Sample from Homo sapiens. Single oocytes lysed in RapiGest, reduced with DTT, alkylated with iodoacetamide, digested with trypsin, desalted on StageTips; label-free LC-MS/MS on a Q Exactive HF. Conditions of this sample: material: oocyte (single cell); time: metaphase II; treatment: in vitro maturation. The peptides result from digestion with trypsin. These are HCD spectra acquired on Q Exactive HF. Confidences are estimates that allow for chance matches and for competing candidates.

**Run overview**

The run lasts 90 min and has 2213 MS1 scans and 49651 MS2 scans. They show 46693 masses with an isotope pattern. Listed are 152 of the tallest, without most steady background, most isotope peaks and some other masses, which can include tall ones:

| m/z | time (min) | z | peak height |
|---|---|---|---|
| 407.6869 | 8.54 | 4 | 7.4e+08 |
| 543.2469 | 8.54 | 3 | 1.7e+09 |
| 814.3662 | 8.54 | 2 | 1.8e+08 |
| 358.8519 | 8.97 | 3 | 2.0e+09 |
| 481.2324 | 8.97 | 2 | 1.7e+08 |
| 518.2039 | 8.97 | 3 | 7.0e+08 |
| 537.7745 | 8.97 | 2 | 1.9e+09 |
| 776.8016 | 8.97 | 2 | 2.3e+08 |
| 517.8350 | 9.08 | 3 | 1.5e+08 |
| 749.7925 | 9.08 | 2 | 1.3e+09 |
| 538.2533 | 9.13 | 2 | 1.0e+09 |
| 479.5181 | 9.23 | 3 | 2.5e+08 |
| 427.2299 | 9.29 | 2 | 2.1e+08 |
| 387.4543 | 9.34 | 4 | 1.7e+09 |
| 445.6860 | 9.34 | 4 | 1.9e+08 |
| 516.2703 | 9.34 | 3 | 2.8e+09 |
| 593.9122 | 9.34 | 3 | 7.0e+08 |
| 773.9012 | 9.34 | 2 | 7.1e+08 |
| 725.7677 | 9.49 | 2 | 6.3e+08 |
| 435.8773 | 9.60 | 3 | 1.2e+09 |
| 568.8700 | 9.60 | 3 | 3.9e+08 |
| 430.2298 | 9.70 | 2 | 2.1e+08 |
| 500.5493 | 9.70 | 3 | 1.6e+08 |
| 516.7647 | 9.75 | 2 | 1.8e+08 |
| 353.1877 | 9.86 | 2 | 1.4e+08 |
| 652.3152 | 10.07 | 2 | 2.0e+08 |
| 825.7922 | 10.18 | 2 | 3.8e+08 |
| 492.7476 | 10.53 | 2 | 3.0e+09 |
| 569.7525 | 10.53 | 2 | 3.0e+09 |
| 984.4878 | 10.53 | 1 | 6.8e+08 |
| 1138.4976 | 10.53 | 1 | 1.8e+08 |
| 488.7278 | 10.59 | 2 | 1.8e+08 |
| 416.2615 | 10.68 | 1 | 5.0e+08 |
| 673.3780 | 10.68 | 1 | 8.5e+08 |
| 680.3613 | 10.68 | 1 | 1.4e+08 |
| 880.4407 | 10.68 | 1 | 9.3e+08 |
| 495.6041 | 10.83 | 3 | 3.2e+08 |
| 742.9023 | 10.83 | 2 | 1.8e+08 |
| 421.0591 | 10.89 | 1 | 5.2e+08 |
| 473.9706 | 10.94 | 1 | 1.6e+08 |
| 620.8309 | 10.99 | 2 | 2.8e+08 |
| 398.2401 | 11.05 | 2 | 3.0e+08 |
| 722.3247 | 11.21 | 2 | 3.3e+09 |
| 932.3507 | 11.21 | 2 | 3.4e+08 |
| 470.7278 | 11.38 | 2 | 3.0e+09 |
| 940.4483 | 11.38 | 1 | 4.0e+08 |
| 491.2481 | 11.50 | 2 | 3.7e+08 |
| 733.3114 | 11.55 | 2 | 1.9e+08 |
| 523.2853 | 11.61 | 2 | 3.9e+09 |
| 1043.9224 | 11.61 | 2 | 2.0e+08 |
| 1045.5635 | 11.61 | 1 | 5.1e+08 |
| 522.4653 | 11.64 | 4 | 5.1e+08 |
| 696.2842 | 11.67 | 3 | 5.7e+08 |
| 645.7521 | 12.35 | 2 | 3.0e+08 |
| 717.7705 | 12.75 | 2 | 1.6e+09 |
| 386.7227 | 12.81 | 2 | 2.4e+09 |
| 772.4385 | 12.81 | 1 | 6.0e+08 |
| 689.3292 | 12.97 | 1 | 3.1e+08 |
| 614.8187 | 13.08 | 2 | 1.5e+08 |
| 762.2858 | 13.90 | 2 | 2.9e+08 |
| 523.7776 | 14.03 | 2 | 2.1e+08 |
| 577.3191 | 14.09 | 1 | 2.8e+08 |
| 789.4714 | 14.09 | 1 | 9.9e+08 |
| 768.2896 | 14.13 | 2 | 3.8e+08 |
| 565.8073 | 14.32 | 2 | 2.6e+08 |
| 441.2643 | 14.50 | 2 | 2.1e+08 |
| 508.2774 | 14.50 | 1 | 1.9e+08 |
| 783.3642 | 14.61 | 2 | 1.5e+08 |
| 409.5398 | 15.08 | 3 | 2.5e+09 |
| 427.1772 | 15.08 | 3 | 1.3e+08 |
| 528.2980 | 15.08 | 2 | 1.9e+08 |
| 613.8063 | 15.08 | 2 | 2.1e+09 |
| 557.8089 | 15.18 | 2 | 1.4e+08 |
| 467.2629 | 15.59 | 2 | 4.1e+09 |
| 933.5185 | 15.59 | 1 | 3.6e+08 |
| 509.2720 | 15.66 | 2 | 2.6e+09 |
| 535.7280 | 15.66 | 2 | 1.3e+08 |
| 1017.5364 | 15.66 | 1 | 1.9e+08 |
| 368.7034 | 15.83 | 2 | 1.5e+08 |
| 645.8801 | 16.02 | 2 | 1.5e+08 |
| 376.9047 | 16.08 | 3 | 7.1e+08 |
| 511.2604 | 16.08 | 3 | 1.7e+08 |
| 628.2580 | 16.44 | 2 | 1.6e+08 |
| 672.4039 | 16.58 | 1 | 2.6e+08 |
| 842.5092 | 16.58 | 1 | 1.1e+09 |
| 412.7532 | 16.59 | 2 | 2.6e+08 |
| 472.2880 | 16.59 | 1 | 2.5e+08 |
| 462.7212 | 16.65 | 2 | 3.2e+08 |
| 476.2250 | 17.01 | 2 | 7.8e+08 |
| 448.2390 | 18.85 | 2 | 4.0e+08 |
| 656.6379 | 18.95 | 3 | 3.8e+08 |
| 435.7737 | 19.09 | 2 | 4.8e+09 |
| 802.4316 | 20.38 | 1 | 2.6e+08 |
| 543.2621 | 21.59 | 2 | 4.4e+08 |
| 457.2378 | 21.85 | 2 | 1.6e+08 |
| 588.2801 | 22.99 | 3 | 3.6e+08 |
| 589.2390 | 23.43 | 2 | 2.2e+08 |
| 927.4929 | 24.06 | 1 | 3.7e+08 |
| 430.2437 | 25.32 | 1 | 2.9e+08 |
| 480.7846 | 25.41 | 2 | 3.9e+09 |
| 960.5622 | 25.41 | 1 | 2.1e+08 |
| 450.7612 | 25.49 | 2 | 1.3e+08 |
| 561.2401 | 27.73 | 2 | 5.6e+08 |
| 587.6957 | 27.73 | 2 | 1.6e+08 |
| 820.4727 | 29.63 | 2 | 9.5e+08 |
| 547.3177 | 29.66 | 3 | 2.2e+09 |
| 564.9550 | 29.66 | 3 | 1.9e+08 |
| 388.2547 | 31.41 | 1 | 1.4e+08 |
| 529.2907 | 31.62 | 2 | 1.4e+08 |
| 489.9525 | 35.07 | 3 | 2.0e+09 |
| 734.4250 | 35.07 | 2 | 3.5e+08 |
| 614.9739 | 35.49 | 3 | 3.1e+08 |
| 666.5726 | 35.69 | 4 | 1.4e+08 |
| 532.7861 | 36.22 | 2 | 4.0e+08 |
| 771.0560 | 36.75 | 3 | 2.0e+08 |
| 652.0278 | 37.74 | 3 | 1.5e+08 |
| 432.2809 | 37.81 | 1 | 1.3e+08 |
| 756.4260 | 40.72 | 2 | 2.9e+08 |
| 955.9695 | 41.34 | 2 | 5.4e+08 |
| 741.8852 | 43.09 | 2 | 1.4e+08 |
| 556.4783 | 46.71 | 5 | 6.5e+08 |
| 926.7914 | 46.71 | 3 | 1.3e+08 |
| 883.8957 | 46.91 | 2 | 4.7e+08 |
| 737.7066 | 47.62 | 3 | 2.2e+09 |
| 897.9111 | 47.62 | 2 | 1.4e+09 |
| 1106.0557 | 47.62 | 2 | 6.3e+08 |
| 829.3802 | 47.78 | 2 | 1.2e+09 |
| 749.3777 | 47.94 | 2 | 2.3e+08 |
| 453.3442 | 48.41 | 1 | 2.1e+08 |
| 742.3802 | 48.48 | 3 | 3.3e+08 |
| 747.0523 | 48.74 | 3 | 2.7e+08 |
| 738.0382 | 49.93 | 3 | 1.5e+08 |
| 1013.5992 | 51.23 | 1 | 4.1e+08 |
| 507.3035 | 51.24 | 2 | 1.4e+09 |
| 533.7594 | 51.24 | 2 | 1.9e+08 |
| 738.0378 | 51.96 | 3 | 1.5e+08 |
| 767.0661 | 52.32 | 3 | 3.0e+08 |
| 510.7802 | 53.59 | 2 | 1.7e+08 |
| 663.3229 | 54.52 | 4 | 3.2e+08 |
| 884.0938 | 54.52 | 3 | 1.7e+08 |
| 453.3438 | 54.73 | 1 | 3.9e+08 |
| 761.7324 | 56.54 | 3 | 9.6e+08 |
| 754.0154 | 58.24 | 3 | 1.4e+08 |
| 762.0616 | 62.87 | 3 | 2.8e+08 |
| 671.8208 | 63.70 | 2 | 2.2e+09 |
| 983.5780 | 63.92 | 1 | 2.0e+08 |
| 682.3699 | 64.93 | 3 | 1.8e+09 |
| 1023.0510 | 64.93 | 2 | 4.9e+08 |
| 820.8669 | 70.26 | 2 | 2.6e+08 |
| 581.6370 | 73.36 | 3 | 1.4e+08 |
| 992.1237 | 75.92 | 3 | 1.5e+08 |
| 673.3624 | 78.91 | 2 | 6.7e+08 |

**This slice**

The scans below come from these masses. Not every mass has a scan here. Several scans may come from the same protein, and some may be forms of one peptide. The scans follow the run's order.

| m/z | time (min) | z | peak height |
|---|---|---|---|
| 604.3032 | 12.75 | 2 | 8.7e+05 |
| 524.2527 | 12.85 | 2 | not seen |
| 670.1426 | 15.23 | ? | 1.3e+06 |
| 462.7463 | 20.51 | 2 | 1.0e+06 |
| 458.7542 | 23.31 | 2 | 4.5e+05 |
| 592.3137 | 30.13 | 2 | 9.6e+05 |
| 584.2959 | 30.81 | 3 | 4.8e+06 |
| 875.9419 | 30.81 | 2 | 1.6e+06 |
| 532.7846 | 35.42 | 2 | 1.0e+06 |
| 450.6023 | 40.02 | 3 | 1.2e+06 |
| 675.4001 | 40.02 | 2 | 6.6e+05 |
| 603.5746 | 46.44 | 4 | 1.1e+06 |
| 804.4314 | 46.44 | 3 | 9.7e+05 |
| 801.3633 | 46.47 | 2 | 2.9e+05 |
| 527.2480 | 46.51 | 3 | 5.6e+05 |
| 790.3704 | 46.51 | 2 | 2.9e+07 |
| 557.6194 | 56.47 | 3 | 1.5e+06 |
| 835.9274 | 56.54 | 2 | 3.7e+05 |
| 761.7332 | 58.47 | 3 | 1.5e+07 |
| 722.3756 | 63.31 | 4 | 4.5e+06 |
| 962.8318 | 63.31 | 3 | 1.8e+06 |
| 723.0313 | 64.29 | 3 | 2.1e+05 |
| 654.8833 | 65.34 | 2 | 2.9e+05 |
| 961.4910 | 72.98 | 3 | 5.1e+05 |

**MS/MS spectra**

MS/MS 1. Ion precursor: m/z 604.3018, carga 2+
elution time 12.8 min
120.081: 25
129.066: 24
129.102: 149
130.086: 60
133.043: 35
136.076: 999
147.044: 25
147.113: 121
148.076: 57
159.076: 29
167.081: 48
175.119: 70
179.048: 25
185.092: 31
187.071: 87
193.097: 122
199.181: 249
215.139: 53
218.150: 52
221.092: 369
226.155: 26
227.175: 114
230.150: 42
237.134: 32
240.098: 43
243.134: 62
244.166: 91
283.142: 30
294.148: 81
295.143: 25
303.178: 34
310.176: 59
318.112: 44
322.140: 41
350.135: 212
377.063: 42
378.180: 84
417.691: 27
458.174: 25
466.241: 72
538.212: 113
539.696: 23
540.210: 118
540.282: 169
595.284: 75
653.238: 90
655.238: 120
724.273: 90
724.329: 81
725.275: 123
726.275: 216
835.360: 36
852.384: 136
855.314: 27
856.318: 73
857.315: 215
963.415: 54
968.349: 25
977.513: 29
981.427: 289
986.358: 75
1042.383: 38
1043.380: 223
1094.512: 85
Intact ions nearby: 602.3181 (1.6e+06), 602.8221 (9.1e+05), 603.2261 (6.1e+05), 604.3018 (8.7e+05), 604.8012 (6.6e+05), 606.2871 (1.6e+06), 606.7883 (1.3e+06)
Putative peptide: ILEQEEYQR (99%)
From: Myosin-9 (MYH9, P35579) (or a close relative)
Labelled peaks: y1 = 175.119; y2 = 303.178; y3 = 466.241; y4 = 595.284; y5 = 724.329; y6 = 852.384; y7 = 981.427; y8 = 1094.512; b2 = 227.175; y6-NH3 = 835.360; y6-H2O 2+ = 417.691; y7-H2O = 963.415; a2 = 199.181; imm(Y) = 136.076

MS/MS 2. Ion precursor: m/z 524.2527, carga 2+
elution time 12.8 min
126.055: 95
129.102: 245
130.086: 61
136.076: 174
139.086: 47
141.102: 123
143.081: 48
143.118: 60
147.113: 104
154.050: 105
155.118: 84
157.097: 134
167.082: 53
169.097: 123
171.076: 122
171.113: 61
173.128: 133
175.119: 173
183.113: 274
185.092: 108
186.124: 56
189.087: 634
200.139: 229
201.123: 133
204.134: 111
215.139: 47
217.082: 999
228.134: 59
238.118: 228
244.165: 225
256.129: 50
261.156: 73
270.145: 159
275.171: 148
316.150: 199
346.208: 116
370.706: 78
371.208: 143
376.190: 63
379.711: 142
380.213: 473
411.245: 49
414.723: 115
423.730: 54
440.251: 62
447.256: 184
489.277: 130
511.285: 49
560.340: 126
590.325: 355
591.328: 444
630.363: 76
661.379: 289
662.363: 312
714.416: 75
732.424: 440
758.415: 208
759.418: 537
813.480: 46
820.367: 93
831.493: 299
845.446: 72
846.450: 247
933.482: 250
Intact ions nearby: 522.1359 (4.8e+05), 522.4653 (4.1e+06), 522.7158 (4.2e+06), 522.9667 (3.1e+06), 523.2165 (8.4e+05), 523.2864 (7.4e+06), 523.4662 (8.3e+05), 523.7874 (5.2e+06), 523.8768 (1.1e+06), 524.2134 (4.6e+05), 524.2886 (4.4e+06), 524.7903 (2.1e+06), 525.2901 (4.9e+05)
Putative peptide: NLEDSIDNK (90%)
From: Polyadenylate-binding protein 1-like (PABPC1L, Q4VXU2)
Labelled peaks: y1 = 147.113; y2 = 261.156; y7 = 820.367; b2 = 228.134; y1-H2O = 129.102; y1-NH3 = 130.086; a2 = 200.139
Further peaks fit a co-eluting peptide: LSSPATLNSR/2 at m/z 523.29, with y1 = 175.119; b2 = 201.123; y4 = 489.277; y5 = 590.325; y7 = 758.415; y8 = 845.446

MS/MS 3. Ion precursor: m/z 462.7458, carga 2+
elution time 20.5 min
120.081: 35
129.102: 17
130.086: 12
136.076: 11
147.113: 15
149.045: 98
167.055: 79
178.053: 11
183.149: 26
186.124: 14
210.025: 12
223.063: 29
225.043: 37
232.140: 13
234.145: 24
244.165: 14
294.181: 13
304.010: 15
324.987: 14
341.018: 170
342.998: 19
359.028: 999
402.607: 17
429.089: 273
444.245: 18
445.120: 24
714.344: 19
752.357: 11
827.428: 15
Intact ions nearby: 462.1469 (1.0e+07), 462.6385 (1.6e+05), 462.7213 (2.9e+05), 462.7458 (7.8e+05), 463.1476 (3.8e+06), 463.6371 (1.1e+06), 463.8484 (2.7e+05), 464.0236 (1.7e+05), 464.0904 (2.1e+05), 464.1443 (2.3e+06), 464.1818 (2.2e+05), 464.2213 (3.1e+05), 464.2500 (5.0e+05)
Putative peptide: PLEYQFK (75%); something else (25%)
From: Transducin-like enhancer protein 6 (TLE6, Q9H808), if the peptide is right
Labelled peaks: y1 = 147.113; y2 = 294.181; y5 = 714.344; y6 = 827.428; y1-H2O = 129.102; y1-NH3 = 130.086; a2 = 183.149; imm(F) = 120.081; imm(Y) = 136.076

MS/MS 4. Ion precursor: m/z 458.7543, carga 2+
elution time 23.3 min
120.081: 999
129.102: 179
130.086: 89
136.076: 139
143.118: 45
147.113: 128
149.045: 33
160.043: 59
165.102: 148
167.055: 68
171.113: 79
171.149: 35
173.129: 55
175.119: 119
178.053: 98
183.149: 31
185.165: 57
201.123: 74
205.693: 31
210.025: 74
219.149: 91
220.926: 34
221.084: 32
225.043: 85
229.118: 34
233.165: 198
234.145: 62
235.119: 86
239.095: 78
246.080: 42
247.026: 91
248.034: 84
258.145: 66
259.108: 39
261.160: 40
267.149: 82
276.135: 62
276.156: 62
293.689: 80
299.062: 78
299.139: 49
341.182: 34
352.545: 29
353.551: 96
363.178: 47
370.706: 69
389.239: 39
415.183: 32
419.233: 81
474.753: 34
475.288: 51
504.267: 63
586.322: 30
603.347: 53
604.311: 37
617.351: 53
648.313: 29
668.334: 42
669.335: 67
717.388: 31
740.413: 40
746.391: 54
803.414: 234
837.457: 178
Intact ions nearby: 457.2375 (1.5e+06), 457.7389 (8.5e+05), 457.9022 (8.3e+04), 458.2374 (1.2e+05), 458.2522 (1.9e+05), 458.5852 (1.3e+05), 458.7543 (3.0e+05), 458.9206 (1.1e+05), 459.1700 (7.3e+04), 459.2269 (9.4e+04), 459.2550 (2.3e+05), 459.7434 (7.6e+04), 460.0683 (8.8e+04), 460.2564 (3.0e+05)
Putative peptide: LGEIDLEK (99%)
From: U6 snRNA-associated Sm-like protein LSm1 (LSM1, O15116)
Labelled peaks: y1 = 147.113; y2 = 276.156; y3 = 389.239; y4 = 504.267; y5 = 617.351; y6 = 746.391; y7 = 803.414; b2 = 171.113; y1-H2O = 129.102; y1-NH3 = 130.086; y2-H2O = 258.145; a2 = 143.118

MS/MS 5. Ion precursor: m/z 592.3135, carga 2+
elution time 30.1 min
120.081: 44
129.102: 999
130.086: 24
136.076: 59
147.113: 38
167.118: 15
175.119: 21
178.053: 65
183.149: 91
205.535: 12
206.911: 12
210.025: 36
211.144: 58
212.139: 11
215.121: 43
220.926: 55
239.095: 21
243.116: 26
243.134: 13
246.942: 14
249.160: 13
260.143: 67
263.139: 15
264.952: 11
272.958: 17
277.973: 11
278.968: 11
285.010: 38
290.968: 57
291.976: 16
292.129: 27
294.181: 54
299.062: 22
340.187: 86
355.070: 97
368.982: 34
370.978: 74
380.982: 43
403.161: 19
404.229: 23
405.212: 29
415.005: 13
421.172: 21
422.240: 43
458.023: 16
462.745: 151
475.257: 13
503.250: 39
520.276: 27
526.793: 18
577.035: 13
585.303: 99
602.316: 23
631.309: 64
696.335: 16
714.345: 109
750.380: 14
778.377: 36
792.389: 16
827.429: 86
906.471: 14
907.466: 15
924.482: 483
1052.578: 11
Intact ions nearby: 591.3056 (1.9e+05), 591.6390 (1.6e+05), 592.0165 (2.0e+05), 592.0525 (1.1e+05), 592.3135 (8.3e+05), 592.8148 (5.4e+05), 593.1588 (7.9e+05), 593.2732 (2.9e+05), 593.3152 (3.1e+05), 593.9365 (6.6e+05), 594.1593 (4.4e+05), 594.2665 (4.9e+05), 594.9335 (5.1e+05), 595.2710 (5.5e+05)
Putative peptide: MKPLEYQFK (99%)
From: Transducin-like enhancer protein 6 (TLE6, Q9H808)
Labelled peaks: y1 = 147.113; y2 = 294.181; y3 = 422.240; y4 = 585.303; y5 = 714.345; y6 = 827.429; y7 = 924.482; y7 2+ = 462.745; y8 = 1052.578; y8 2+ = 526.793; b2 = 260.143; y1-H2O = 129.102; y1-NH3 = 130.086; y3-H2O = 404.229; y3-NH3 = 405.212; y5-H2O = 696.335; y7-H2O = 906.471; b2-NH3 = 243.116; internal PLE = 340.187; internal EYQ-H2O = 403.161; internal EYQ = 421.172; internal PLEY = 503.250; internal PLEYQ = 631.309; internal PLEYQF = 778.377; imm(F) = 120.081; imm(Y) = 136.076; y7-H2O M+1 = 907.466

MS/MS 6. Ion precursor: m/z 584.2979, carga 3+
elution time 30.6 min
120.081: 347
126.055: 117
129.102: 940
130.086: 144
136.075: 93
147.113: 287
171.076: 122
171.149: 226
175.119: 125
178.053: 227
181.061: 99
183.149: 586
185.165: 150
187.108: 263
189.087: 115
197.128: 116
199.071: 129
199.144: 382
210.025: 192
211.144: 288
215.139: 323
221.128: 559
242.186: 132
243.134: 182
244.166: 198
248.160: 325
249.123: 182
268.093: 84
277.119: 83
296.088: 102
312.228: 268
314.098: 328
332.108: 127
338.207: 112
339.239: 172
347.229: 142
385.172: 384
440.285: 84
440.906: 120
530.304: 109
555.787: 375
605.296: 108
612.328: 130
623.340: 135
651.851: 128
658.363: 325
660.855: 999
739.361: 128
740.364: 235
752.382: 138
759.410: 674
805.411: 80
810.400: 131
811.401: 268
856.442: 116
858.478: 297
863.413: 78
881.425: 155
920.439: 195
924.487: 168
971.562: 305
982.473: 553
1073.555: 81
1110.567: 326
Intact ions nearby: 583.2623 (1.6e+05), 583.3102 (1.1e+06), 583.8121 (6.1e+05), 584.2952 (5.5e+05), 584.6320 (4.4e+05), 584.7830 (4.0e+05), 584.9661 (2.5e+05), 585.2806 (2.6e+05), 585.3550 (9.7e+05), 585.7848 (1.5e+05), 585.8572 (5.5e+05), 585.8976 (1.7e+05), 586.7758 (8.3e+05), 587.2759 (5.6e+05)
Putative peptide: ESDVPLKTEEFEVTK (99%)
From: Myeloid-derived growth factor (MYDGF, Q969H8)
Labelled peaks: y1 = 147.113; y2 = 248.160; y3 = 347.229; y5 = 623.340; y6 = 752.382; y7 = 881.425; y8 = 982.473; y9 = 1110.567; y9 2+ = 555.787; y10 2+ = 612.328; y11 2+ = 660.855; b3 = 332.108; y1-H2O = 129.102; y1-NH3 = 130.086; y7-H2O = 863.413; y11-H2O 2+ = 651.851; b2-H2O = 199.071; b3-H2O = 314.098; a2 = 189.087; internal PLK = 339.239; internal PLKT = 440.285; imm(F) = 120.081

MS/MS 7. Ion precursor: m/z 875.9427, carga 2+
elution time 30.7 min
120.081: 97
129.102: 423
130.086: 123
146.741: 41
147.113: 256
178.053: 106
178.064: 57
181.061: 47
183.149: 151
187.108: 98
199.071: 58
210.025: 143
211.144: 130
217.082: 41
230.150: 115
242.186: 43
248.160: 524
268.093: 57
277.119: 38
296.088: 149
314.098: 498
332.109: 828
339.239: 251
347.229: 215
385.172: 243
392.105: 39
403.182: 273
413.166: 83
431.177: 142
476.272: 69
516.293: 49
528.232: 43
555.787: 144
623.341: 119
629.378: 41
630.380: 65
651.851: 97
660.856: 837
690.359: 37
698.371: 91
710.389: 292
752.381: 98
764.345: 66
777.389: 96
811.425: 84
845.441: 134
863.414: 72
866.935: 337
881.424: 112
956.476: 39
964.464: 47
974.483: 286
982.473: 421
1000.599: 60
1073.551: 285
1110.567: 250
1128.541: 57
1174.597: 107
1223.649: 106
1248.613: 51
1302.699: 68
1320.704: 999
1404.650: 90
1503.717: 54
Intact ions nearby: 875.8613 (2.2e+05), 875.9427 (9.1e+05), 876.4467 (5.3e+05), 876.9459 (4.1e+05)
The same neutral mass as scan 6, in a different charge state and at about the same time. The peaks in common include scan 6's y3, y5, y6, y7, y8, y9, y9 2+ and y11 2+.
Putative peptide: ESDVPLKTEEFEVTK (99%)
From: Myeloid-derived growth factor (MYDGF, Q969H8)
Labelled peaks: y1 = 147.113; y2 = 248.160; y3 = 347.229; y4 = 476.272; y5 = 623.341; y6 = 752.381; y7 = 881.424; y8 = 982.473; y9 = 1110.567; y9 2+ = 555.787; y10 = 1223.649; y11 = 1320.704; y11 2+ = 660.856; y12 2+ = 710.389; y14 2+ = 811.425; b2 = 217.082; b3 = 332.109; b4 = 431.177; b5 = 528.232; b10 = 1128.541; b12 = 1404.650; b13 = 1503.717; y1-H2O = 129.102; y1-NH3 = 130.086; y2-H2O = 230.150; y7-H2O = 863.414; y8-H2O = 964.464; y11-H2O = 1302.699; y11-H2O 2+ = 651.851; b2-H2O = 199.071; b3-H2O = 314.098; b4-H2O = 413.166; a4 = 403.182; parent-H2O 2+ = 866.935; internal PL-CO = 183.149; internal PL = 211.144; internal LK = 242.186; internal EF = 277.119; internal PLK = 339.239; internal PLKTEE = 698.371; imm(F) = 120.081

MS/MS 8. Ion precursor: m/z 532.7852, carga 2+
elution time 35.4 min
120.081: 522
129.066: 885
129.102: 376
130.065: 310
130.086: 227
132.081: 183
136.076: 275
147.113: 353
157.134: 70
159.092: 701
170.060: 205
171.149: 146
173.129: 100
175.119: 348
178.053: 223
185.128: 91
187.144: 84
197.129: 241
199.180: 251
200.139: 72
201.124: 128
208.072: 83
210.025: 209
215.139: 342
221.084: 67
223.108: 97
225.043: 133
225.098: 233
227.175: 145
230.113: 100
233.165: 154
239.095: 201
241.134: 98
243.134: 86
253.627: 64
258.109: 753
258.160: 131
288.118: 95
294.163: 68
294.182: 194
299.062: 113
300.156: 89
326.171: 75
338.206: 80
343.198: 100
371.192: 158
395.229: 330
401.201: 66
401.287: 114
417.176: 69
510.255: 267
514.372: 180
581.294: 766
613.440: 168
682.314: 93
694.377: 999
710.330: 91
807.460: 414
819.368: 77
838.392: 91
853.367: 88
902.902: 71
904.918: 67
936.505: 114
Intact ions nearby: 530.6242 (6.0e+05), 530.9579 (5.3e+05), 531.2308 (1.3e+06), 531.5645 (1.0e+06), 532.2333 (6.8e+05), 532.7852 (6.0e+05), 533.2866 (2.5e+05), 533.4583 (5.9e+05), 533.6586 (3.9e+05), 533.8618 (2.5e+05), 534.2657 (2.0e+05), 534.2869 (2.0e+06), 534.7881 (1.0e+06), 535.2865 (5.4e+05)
Putative peptide: GAEILADTFK (99%)
From: N(G),N(G)-dimethylarginine dimethylaminohydrolase 1 (DDAH1, O94760)
Labelled peaks: y1 = 147.113; y2 = 294.182; y3 = 395.229; y4 = 510.255; y5 = 581.294; y6 = 694.377; y7 = 807.460; y8 = 936.505; b2 = 129.066; b3 = 258.109; b4 = 371.192; y1-H2O = 129.102; y1-NH3 = 130.086; a3 = 230.113; a4 = 343.198; internal LA-CO = 157.134; internal LA = 185.128; internal IL-CO = 199.180; internal EI-CO = 215.139; internal IL = 227.175; internal EI = 243.134; internal ADT = 288.118; internal LAD = 300.156; internal LADT = 401.201; imm(F) = 120.081

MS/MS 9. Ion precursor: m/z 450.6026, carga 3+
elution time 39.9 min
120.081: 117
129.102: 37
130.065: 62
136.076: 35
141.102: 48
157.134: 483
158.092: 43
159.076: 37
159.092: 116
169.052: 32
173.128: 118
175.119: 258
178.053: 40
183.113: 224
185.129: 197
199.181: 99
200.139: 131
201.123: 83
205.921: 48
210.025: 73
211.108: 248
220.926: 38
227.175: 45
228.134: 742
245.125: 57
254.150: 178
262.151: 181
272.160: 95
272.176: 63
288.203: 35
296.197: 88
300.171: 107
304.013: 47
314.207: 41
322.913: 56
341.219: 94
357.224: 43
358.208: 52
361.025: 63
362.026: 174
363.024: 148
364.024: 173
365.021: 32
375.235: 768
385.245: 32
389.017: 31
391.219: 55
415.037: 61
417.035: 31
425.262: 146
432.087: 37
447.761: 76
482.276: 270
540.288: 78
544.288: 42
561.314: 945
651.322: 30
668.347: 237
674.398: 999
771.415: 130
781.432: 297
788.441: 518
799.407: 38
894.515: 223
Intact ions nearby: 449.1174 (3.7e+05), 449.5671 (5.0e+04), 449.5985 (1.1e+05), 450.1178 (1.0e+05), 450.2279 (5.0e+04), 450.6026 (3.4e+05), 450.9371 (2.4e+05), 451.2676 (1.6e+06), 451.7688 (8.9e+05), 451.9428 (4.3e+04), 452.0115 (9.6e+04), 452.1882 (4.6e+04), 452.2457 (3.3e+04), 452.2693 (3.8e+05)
Putative peptide: ALASILLQDHIR (98%)
From: Atlastin-3 (ATL3, Q6DD88)
Labelled peaks: y1 = 175.119; y2 = 288.203; y3 = 425.262; y4 = 540.288; y5 = 668.347; y6 = 781.432; y6 2+ = 391.219; y7 = 894.515; y7 2+ = 447.761; b2 = 185.129; y1-NH3 = 158.092; y5-NH3 = 651.322; a2 = 157.134; internal LAS-H2O = 254.150; internal LAS = 272.160; internal SIL-H2O = 296.197; internal SIL = 314.207; internal LASI = 385.245

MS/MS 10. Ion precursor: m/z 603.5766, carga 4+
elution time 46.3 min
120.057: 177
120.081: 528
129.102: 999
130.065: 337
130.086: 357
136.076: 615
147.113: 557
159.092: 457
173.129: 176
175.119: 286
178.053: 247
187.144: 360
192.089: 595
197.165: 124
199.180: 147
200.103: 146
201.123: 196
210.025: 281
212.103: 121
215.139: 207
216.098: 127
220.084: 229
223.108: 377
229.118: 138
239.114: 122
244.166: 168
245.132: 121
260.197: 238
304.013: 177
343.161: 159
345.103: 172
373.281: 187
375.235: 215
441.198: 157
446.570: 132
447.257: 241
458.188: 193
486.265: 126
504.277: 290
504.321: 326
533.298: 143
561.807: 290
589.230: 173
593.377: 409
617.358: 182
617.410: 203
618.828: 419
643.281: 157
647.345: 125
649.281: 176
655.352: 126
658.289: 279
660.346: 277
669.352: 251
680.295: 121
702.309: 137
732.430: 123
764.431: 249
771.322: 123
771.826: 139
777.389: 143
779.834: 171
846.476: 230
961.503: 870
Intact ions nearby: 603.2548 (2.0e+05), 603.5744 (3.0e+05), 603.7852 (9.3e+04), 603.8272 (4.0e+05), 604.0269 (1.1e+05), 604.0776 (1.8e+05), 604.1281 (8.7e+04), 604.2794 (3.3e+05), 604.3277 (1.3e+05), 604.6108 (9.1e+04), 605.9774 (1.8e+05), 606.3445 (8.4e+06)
Putative peptide: KIITHPNFNGNTLDNDIMLIK (99%)
From: Trypsin (P00761, Sus scrofa), a common contaminant
Labelled peaks: y1 = 147.113; y2 = 260.197; y3 = 373.281; y3 2+ = 187.144; y4 = 504.321; y5 = 617.410; y6 = 732.430; y7 = 846.476; y8 = 961.503; b5 = 593.377; b9 2+ = 533.298; b10 2+ = 561.807; b11 2+ = 618.828; b12 2+ = 669.352; b12 3+ = 446.570; y1-H2O = 129.102; y1-NH3 = 130.086; b12-H2O 2+ = 660.346; internal LDN = 343.161; internal DND = 345.103; internal LDND = 458.188; imm(F) = 120.081

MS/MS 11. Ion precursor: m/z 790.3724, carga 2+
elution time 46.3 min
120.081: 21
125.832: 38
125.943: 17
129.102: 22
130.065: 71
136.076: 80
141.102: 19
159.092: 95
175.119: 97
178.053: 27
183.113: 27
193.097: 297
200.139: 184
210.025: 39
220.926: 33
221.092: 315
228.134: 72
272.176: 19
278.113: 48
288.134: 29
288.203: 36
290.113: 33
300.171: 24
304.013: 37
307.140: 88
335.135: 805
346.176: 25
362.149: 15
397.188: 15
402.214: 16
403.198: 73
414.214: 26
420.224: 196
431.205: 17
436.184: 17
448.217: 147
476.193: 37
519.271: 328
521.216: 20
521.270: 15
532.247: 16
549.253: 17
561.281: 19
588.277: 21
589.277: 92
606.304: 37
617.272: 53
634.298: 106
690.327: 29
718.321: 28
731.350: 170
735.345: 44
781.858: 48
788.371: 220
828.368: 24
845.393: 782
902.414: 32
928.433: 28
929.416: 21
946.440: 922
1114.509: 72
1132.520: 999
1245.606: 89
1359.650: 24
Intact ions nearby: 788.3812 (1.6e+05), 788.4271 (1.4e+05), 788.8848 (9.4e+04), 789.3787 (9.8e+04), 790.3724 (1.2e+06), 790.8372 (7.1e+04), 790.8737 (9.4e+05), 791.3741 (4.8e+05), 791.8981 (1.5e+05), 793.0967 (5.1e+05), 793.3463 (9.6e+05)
Putative peptide: GYNIWTGGPDAC(+57.02)LR (99%)
From: Transducin-like enhancer protein 6 (TLE6, Q9H808)
Labelled peaks: y1 = 175.119; y2 = 288.203; y4 = 519.271; y6 = 731.350; y7 = 788.371; y8 = 845.393; y11 = 1245.606; y12 = 1359.650; b2 = 221.092; b3 = 335.135; b4 = 448.217; b5 = 634.298; b6 = 735.345; b9 = 946.440; y3-NH3 = 431.205; y8-NH3 = 828.368; b5-NH3 = 617.272; b6-NH3 = 718.321; b9-H2O = 928.433; b9-NH3 = 929.416; a2 = 193.097; a3 = 307.140; a4 = 420.224; a5 = 606.304; parent-NH3 2+ = 781.858; internal NI-CO = 200.139; internal NI = 228.134; internal IW-CO = 272.176; internal YN = 278.113; internal WT = 288.134; internal IW = 300.171; internal NIW = 414.214; imm(Y) = 136.076; imm(W) = 159.092

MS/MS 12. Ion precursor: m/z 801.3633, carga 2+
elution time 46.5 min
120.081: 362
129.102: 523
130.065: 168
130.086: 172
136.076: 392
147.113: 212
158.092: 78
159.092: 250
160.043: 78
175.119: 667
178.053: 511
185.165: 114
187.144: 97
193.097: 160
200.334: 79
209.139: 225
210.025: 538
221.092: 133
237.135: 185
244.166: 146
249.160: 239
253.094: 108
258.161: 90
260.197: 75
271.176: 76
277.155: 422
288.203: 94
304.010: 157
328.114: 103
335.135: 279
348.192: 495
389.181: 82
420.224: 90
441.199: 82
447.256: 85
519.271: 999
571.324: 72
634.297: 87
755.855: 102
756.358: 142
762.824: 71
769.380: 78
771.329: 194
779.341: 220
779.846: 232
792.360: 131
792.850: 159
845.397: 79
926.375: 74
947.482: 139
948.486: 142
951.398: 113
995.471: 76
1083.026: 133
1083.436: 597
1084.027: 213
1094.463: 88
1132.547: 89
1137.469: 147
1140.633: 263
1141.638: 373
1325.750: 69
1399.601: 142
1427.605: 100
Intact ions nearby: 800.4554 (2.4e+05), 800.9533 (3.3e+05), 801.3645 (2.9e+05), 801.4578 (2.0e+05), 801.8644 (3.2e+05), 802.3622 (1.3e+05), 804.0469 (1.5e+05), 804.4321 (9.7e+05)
Against scan 11, this peptide measures about 21.98 Da heavier. Recurring here: scan 11's b2, b3, b5, y1, y2 and y4.
Putative peptide: GYNIWTGGPDAC(+57.02)LR plus a sodium ion in place of a proton (+21.982 Da), site not determined (90%)
From: Transducin-like enhancer protein 6 (TLE6, Q9H808)
Labelled peaks: y1 = 175.119; y2 = 288.203; y4 = 519.271; b2 = 221.092; b3 = 335.135; b5 = 634.297; b7 = 792.360; b13 = 1427.605; y1-NH3 = 158.092; y2-NH3 = 271.176; y9-NH3 = 951.398; b11-NH3 = 1137.469; a2 = 193.097; a13 = 1399.601; parent-NH3 2+ = 792.850; imm(Y) = 136.076; imm(W) = 159.092

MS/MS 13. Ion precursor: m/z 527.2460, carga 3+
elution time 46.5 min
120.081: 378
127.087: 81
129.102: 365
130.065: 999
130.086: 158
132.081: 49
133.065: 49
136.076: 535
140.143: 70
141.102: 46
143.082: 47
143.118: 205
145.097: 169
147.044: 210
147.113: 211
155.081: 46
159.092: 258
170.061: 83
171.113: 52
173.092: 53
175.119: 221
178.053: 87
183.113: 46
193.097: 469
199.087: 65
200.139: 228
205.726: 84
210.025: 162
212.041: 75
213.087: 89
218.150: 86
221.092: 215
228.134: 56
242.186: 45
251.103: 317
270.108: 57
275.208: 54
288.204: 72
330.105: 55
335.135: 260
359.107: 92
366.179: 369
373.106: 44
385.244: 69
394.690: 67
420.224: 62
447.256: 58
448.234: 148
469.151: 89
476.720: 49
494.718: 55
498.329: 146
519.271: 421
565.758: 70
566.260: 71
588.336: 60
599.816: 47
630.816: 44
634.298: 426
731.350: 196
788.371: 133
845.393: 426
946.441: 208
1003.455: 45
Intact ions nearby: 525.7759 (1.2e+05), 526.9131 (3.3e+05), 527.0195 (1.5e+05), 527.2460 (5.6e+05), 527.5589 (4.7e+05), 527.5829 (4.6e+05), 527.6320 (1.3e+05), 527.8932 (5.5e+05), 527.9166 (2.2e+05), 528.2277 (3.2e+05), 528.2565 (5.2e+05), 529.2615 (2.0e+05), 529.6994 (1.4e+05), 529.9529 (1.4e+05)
The same neutral mass as scan 11, in a different charge state and at about the same time. The peaks in common include that scan's b5, b9, y1, y2, y4, y6, y7 and y8.
Putative peptide: GYNIWTGGPDAC(+57.02)LR (90%)
From: Transducin-like enhancer protein 6 (TLE6, Q9H808)
Labelled peaks: y1 = 175.119; y2 = 288.204; y3 = 448.234; y4 = 519.271; y6 = 731.350; y6 2+ = 366.179; y7 = 788.371; y7 2+ = 394.690; y8 = 845.393; b2 = 221.092; b3 = 335.135; b5 = 634.298; b9 = 946.441; a2 = 193.097; internal GP-CO = 127.087; internal GP = 155.081; internal NI-CO = 200.139; internal PD = 213.087; internal NI = 228.134; internal GPD = 270.108; imm(Y) = 136.076; imm(W) = 159.092

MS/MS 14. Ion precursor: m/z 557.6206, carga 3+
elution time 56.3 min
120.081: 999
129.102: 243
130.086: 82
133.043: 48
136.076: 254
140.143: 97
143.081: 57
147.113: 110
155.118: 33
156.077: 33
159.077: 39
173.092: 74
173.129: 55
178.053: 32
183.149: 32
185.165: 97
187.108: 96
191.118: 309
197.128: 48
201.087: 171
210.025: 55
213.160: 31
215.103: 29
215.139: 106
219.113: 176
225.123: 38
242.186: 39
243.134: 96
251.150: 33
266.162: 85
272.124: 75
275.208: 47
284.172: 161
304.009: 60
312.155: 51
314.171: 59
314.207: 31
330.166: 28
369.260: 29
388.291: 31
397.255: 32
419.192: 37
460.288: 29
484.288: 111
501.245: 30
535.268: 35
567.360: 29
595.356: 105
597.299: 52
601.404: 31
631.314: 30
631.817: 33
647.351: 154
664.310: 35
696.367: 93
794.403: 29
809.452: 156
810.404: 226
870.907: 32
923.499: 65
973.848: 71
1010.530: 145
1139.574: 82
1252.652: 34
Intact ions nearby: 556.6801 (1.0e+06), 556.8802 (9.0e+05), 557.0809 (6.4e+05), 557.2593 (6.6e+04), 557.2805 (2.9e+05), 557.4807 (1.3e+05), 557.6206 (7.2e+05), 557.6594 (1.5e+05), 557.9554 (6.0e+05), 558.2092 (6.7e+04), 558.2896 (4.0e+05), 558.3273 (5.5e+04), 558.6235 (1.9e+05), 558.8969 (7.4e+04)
Putative peptide: FAAELESIYYSLHK (99%)
From: Transducin-like enhancer protein 6 (TLE6, Q9H808)
Labelled peaks: y1 = 147.113; y2 = 284.172; y3 = 397.255; y4 = 484.288; y5 = 647.351; y7 = 923.499; y8 = 1010.530; y9 = 1139.574; y10 = 1252.652; b2 = 219.113; b4 = 419.192; y1-H2O = 129.102; y1-NH3 = 130.086; y2-H2O = 266.162; a2 = 191.118; internal AA = 143.081; internal AE-CO = 173.092; internal AE = 201.087; internal EL-CO = 215.139; internal EL-H2O = 225.123; internal EL = 243.134; internal LH = 251.150; internal AAE = 272.124; internal LES-H2O = 312.155; internal AEL = 314.171; internal LES = 330.166; internal YSLH = 501.245; imm(F) = 120.081; imm(Y) = 136.076

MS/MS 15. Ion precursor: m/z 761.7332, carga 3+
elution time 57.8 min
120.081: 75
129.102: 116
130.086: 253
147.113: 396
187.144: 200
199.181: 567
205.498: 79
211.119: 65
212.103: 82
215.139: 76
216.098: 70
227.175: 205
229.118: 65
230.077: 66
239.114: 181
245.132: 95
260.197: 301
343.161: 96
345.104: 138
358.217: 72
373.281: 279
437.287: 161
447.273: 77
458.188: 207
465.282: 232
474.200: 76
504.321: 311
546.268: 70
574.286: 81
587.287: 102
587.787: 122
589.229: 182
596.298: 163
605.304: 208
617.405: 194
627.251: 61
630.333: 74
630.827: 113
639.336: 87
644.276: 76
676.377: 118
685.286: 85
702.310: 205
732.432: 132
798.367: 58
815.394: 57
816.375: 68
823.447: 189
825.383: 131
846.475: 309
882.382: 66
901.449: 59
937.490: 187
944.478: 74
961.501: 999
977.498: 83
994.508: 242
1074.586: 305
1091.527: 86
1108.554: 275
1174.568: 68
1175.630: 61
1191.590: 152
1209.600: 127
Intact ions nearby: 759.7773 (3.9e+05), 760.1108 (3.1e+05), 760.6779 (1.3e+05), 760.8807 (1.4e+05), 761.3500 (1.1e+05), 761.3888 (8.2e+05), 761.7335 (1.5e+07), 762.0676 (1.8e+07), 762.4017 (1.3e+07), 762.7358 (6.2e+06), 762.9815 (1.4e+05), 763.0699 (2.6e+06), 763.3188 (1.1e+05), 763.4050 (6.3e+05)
Compared with scan 10, this peptide measures about 128.10 Da lighter. The peaks in common include scan 10's y2, y3, y3 2+, y4, y5, y6, y7 and y8. Shifted by that mass, divided by the ion's charge: scan 10's b5 to 465.282 (b4 here), b12 2+ to 605.304 (b11 2+ here).
Putative peptide: IITHPNFNGNTLDNDIMLIK (99%)
From: Trypsin (P00761, Sus scrofa), a common contaminant
Labelled peaks: y1 = 147.113; y2 = 260.197; y3 = 373.281; y3 2+ = 187.144; y4 = 504.321; y5 = 617.405; y6 = 732.432; y7 = 846.475; y8 = 961.501; y9 = 1074.586; y10 = 1175.630; b2 = 227.175; b4 = 465.282; b6 = 676.377; b7 = 823.447; b8 = 937.490; b9 = 994.508; b10 = 1108.554; b11 = 1209.600; b11 2+ = 605.304; y1-H2O = 129.102; y1-NH3 = 130.086; y8-NH3 = 944.478; y16-NH3 2+ = 901.449; b4-H2O = 447.273; b10-NH3 = 1091.527; b10-NH3 2+ = 546.268; b11-H2O = 1191.590; b11-H2O 2+ = 596.298; b15-NH3 2+ = 825.383; a2 = 199.181; a4 = 437.287; internal TH-CO = 211.119; internal PN = 212.103; internal IT = 215.139; internal NT = 216.098; internal LD = 229.118; internal DN = 230.077; internal TH = 239.114; internal IM = 245.132; internal LDN = 343.161; internal DND = 345.104; internal IML = 358.217; internal LDND = 458.188; internal NDIM = 474.200; internal PNFNGN = 644.276; imm(F) = 120.081

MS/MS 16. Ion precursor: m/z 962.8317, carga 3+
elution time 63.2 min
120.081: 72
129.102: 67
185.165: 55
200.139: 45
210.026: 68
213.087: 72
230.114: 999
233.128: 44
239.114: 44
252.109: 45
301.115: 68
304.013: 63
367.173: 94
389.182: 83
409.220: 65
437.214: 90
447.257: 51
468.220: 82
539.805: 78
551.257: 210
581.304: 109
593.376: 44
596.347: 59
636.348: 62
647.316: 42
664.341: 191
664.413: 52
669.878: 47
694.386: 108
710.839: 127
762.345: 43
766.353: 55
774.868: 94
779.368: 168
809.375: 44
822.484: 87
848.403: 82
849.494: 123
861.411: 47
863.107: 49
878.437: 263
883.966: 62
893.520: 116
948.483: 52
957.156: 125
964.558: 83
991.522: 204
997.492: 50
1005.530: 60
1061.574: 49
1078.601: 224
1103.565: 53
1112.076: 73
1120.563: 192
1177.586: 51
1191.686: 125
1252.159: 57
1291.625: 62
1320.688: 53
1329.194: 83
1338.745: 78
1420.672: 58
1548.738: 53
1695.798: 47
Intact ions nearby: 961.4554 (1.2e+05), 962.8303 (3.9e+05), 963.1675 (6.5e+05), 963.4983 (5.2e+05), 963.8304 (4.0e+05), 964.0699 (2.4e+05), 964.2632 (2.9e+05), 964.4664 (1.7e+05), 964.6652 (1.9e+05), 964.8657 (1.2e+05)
Putative peptide: LGEHNIDVLEGNEQFINAAKIITHPN (99%)
From: Trypsin (P00761, Sus scrofa), a common contaminant
Labelled peaks: y2 = 230.114; y3 = 367.173; y4 = 468.220; y5 = 581.304; y6 = 694.386; y7 = 822.484; y8 = 893.520; y9 = 964.558; y10 = 1078.601; y10 2+ = 539.805; y11 = 1191.686; y11 2+ = 596.347; y12 = 1338.745; y12 2+ = 669.878; y16 2+ = 883.966; y17 2+ = 948.483; y20 2+ = 1112.076; b4 = 437.214; b5 = 551.257; b6 = 664.341; b7 = 779.368; b8 = 878.437; b9 = 991.522; b10 = 1120.563; b11 = 1177.586; b12 = 1291.625; b13 = 1420.672; b13 2+ = 710.839; b14 = 1548.738; b14 2+ = 774.868; b15 = 1695.798; b15 2+ = 848.403; b18 2+ = 997.492; b24 2+ = 1329.194; y2-NH3 = 213.087; y10-NH3 = 1061.574; y20-NH3 2+ = 1103.565; b6-NH3 = 647.316; b7-NH3 = 762.345; b8-NH3 = 861.411; b14-NH3 2+ = 766.353; a4 = 409.220; a6 = 636.348; parent-NH3 3+ = 957.156; internal AK = 200.139; internal TH = 239.114; internal HN = 252.109; internal EGN = 301.115; imm(F) = 120.081

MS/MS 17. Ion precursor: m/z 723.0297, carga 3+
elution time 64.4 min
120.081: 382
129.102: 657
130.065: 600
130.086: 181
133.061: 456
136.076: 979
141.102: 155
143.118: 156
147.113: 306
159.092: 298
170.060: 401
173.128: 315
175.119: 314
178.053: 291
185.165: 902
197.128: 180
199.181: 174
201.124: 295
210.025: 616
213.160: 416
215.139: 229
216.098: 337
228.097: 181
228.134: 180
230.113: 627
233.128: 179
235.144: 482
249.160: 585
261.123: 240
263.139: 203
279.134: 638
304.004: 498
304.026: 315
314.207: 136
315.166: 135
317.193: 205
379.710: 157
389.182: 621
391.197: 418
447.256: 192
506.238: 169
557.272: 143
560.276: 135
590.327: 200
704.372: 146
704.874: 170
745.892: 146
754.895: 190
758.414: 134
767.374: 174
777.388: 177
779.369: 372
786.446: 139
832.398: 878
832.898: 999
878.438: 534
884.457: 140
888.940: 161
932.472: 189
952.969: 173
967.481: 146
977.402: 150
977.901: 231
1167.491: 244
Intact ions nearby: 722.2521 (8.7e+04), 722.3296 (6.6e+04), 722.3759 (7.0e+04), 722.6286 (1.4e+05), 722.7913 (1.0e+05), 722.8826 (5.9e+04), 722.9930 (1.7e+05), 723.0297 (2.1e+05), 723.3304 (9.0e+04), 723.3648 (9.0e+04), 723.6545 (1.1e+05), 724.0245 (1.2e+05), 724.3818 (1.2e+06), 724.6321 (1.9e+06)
Putative peptide: YVQLPADEVDTQLLQDAAR + a sodium ion in place of a proton (+21.982 Da) (site open) (40%); something else (60%)
From: U6 snRNA-associated Sm-like protein LSm2 (LSM2, Q9Y333), if the peptide is right
Labelled peaks: y1 = 175.119; y3 = 317.193; y5 = 560.276; y7 = 786.446; y15 2+ = 832.398; y16 2+ = 888.940; y17 2+ = 952.969; b2 = 263.139; b3 = 391.197; a2 = 235.144; imm(Y) = 136.076; y15 2+ M+1 = 832.898

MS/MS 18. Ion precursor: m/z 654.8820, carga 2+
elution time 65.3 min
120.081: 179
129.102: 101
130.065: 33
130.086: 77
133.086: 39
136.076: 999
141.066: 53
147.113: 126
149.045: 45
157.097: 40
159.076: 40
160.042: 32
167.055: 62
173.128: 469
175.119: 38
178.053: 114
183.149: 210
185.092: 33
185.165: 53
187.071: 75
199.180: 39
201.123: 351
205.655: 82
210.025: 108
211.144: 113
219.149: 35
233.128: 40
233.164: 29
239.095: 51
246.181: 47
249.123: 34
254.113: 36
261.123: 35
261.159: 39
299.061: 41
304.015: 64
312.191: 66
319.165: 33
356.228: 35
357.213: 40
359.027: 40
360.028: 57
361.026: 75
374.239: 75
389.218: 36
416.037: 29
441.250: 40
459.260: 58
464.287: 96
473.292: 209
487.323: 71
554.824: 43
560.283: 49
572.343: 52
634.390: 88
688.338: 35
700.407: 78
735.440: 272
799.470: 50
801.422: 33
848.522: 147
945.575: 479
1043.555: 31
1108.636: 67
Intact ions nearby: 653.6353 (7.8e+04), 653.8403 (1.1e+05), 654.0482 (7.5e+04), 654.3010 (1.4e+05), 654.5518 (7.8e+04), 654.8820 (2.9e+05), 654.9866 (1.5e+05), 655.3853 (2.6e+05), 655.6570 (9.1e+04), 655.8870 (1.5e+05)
Putative peptide: SLYPLTFIQVK (99%)
From: Beta-galactosidase (GLB1, P16278)
Labelled peaks: y1 = 147.113; y2 = 246.181; y3 = 374.239; y4 = 487.323; y5 = 634.390; y6 = 735.440; y7 = 848.522; y8 = 945.575; y8 2+ = 473.292; y9 = 1108.636; y9 2+ = 554.824; b2 = 201.123; y1-H2O = 129.102; y1-NH3 = 130.086; y3-H2O = 356.228; y3-NH3 = 357.213; y8-H2O 2+ = 464.287; a2 = 173.128; internal PL-CO = 183.149; internal PL = 211.144; internal YP-CO = 233.128; internal FI-CO = 233.164; internal TF = 249.123; internal YP = 261.123; internal FI = 261.159; internal PLT = 312.191; internal FIQ = 389.218; internal PLTF = 459.260; internal PLTFI = 572.343; internal PLTFIQ = 700.407; imm(F) = 120.081; imm(Y) = 136.076

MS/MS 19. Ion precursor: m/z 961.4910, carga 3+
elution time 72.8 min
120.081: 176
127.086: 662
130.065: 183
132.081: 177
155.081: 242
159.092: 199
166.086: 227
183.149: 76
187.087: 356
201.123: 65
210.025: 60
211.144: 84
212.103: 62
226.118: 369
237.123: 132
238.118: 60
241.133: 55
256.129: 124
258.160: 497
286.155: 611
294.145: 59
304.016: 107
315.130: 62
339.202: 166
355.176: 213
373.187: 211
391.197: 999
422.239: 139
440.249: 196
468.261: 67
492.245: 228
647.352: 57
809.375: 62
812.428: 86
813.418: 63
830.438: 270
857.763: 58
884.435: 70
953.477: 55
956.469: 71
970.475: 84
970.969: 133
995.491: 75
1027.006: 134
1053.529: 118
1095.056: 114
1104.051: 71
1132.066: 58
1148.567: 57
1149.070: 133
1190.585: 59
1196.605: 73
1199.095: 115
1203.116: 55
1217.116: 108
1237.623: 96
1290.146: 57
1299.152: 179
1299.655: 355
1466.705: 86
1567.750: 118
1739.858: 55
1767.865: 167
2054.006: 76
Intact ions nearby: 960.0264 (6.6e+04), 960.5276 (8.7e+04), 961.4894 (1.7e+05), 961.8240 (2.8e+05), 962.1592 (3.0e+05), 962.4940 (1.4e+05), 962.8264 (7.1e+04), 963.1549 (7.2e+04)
Putative peptide: VWSLTGQVAEDRFPESHLPIQTPGAF (99%)
From: Transducin-like enhancer protein 6 (TLE6, Q9H808)
Labelled peaks: y1 = 166.086; y2 = 237.123; y3 = 294.145; y4 = 391.197; y5 = 492.245; y8 = 830.438; y17 2+ = 970.969; y21 2+ = 1148.567; y22 2+ = 1199.095; y24 2+ = 1299.152; b2 = 286.155; b3 = 373.187; b17 2+ = 970.475; b18 2+ = 1027.006; y8-H2O = 812.428; y8-NH3 = 813.418; y22-NH3 2+ = 1190.585; y24-H2O 2+ = 1290.146; b3-H2O = 355.176; b4-H2O = 468.261; b10-H2O = 1053.529; b22-H2O 2+ = 1237.623; a2 = 258.160; internal PG-CO = 127.086; internal PG = 155.081; internal LP-CO = 183.149; internal SL = 201.123; internal LP = 211.144; internal PGA = 226.118; internal TPG-H2O = 238.118; internal TPG = 256.129; internal PIQ = 339.202; internal PIQT = 440.249; imm(F) = 120.081; imm(W) = 159.092; y21 2+ M+1 = 1149.070; y24 2+ M+1 = 1299.655

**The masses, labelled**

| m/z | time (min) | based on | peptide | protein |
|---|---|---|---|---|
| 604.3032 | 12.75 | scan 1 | ILEQEEYQR | MYH9 (or a close relative) |
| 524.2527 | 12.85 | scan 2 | NLEDSIDNK | PABPC1L |
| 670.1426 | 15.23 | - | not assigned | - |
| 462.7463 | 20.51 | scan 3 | PLEYQFK (uncertain) | TLE6, if the peptide is right |
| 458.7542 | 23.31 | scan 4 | LGEIDLEK | LSM1 |
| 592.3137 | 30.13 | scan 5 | MKPLEYQFK | TLE6 |
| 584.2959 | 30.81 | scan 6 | ESDVPLKTEEFEVTK | MYDGF |
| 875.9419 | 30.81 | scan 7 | ESDVPLKTEEFEVTK | MYDGF |
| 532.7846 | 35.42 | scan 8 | GAEILADTFK | DDAH1 |
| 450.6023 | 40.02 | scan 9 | ALASILLQDHIR | ATL3 |
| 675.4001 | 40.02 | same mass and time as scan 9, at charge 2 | ALASILLQDHIR | ATL3 |
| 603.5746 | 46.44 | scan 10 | KIITHPNFNGNTLDNDIMLIK | Trypsin (P00761) of Sus scrofa, a contaminant |
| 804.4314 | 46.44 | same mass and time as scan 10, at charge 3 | KIITHPNFNGNTLDNDIMLIK | Trypsin (P00761) of Sus scrofa, a contaminant |
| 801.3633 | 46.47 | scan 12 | GYNIWTGGPDAC(+57.02)LR with a sodium ion in place of a proton (+21.982 Da) (unlocalised) | TLE6 |
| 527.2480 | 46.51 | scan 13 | GYNIWTGGPDAC(+57.02)LR | TLE6 |
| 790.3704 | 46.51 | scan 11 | GYNIWTGGPDAC(+57.02)LR | TLE6 |
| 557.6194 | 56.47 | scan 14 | FAAELESIYYSLHK | TLE6 |
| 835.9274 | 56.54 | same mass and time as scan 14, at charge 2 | FAAELESIYYSLHK | TLE6 |
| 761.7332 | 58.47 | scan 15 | IITHPNFNGNTLDNDIMLIK | Trypsin (P00761) of Sus scrofa, a contaminant |
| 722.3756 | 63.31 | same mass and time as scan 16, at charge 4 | LGEHNIDVLEGNEQFINAAKIITHPN | Trypsin (P00761) of Sus scrofa, a contaminant |
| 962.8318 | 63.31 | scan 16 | LGEHNIDVLEGNEQFINAAKIITHPN | Trypsin (P00761) of Sus scrofa, a contaminant |
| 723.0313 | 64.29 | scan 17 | YVQLPADEVDTQLLQDAAR + a sodium ion in place of a proton (+21.982 Da) (site open) (only a guess) | LSM2, if the peptide is right |
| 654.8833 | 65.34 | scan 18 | SLYPLTFIQVK | GLB1 |
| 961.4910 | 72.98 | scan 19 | VWSLTGQVAEDRFPESHLPIQTPGAF | TLE6 |

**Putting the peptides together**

- Scans 5, 11, 12, 13, 14 and 19: 4 peptides of Transducin-like enhancer protein 6 (TLE6, Q9H808). These scans cover residues 50-63, 311-336, 431-444 and 452-460 of its 572 residues. Scan 3 may belong here too.
- Scans 10, 15 and 16: 3 peptides of Trypsin (P00761, Sus scrofa), a common contaminant. These scans cover residues 58-97 of its 231 residues.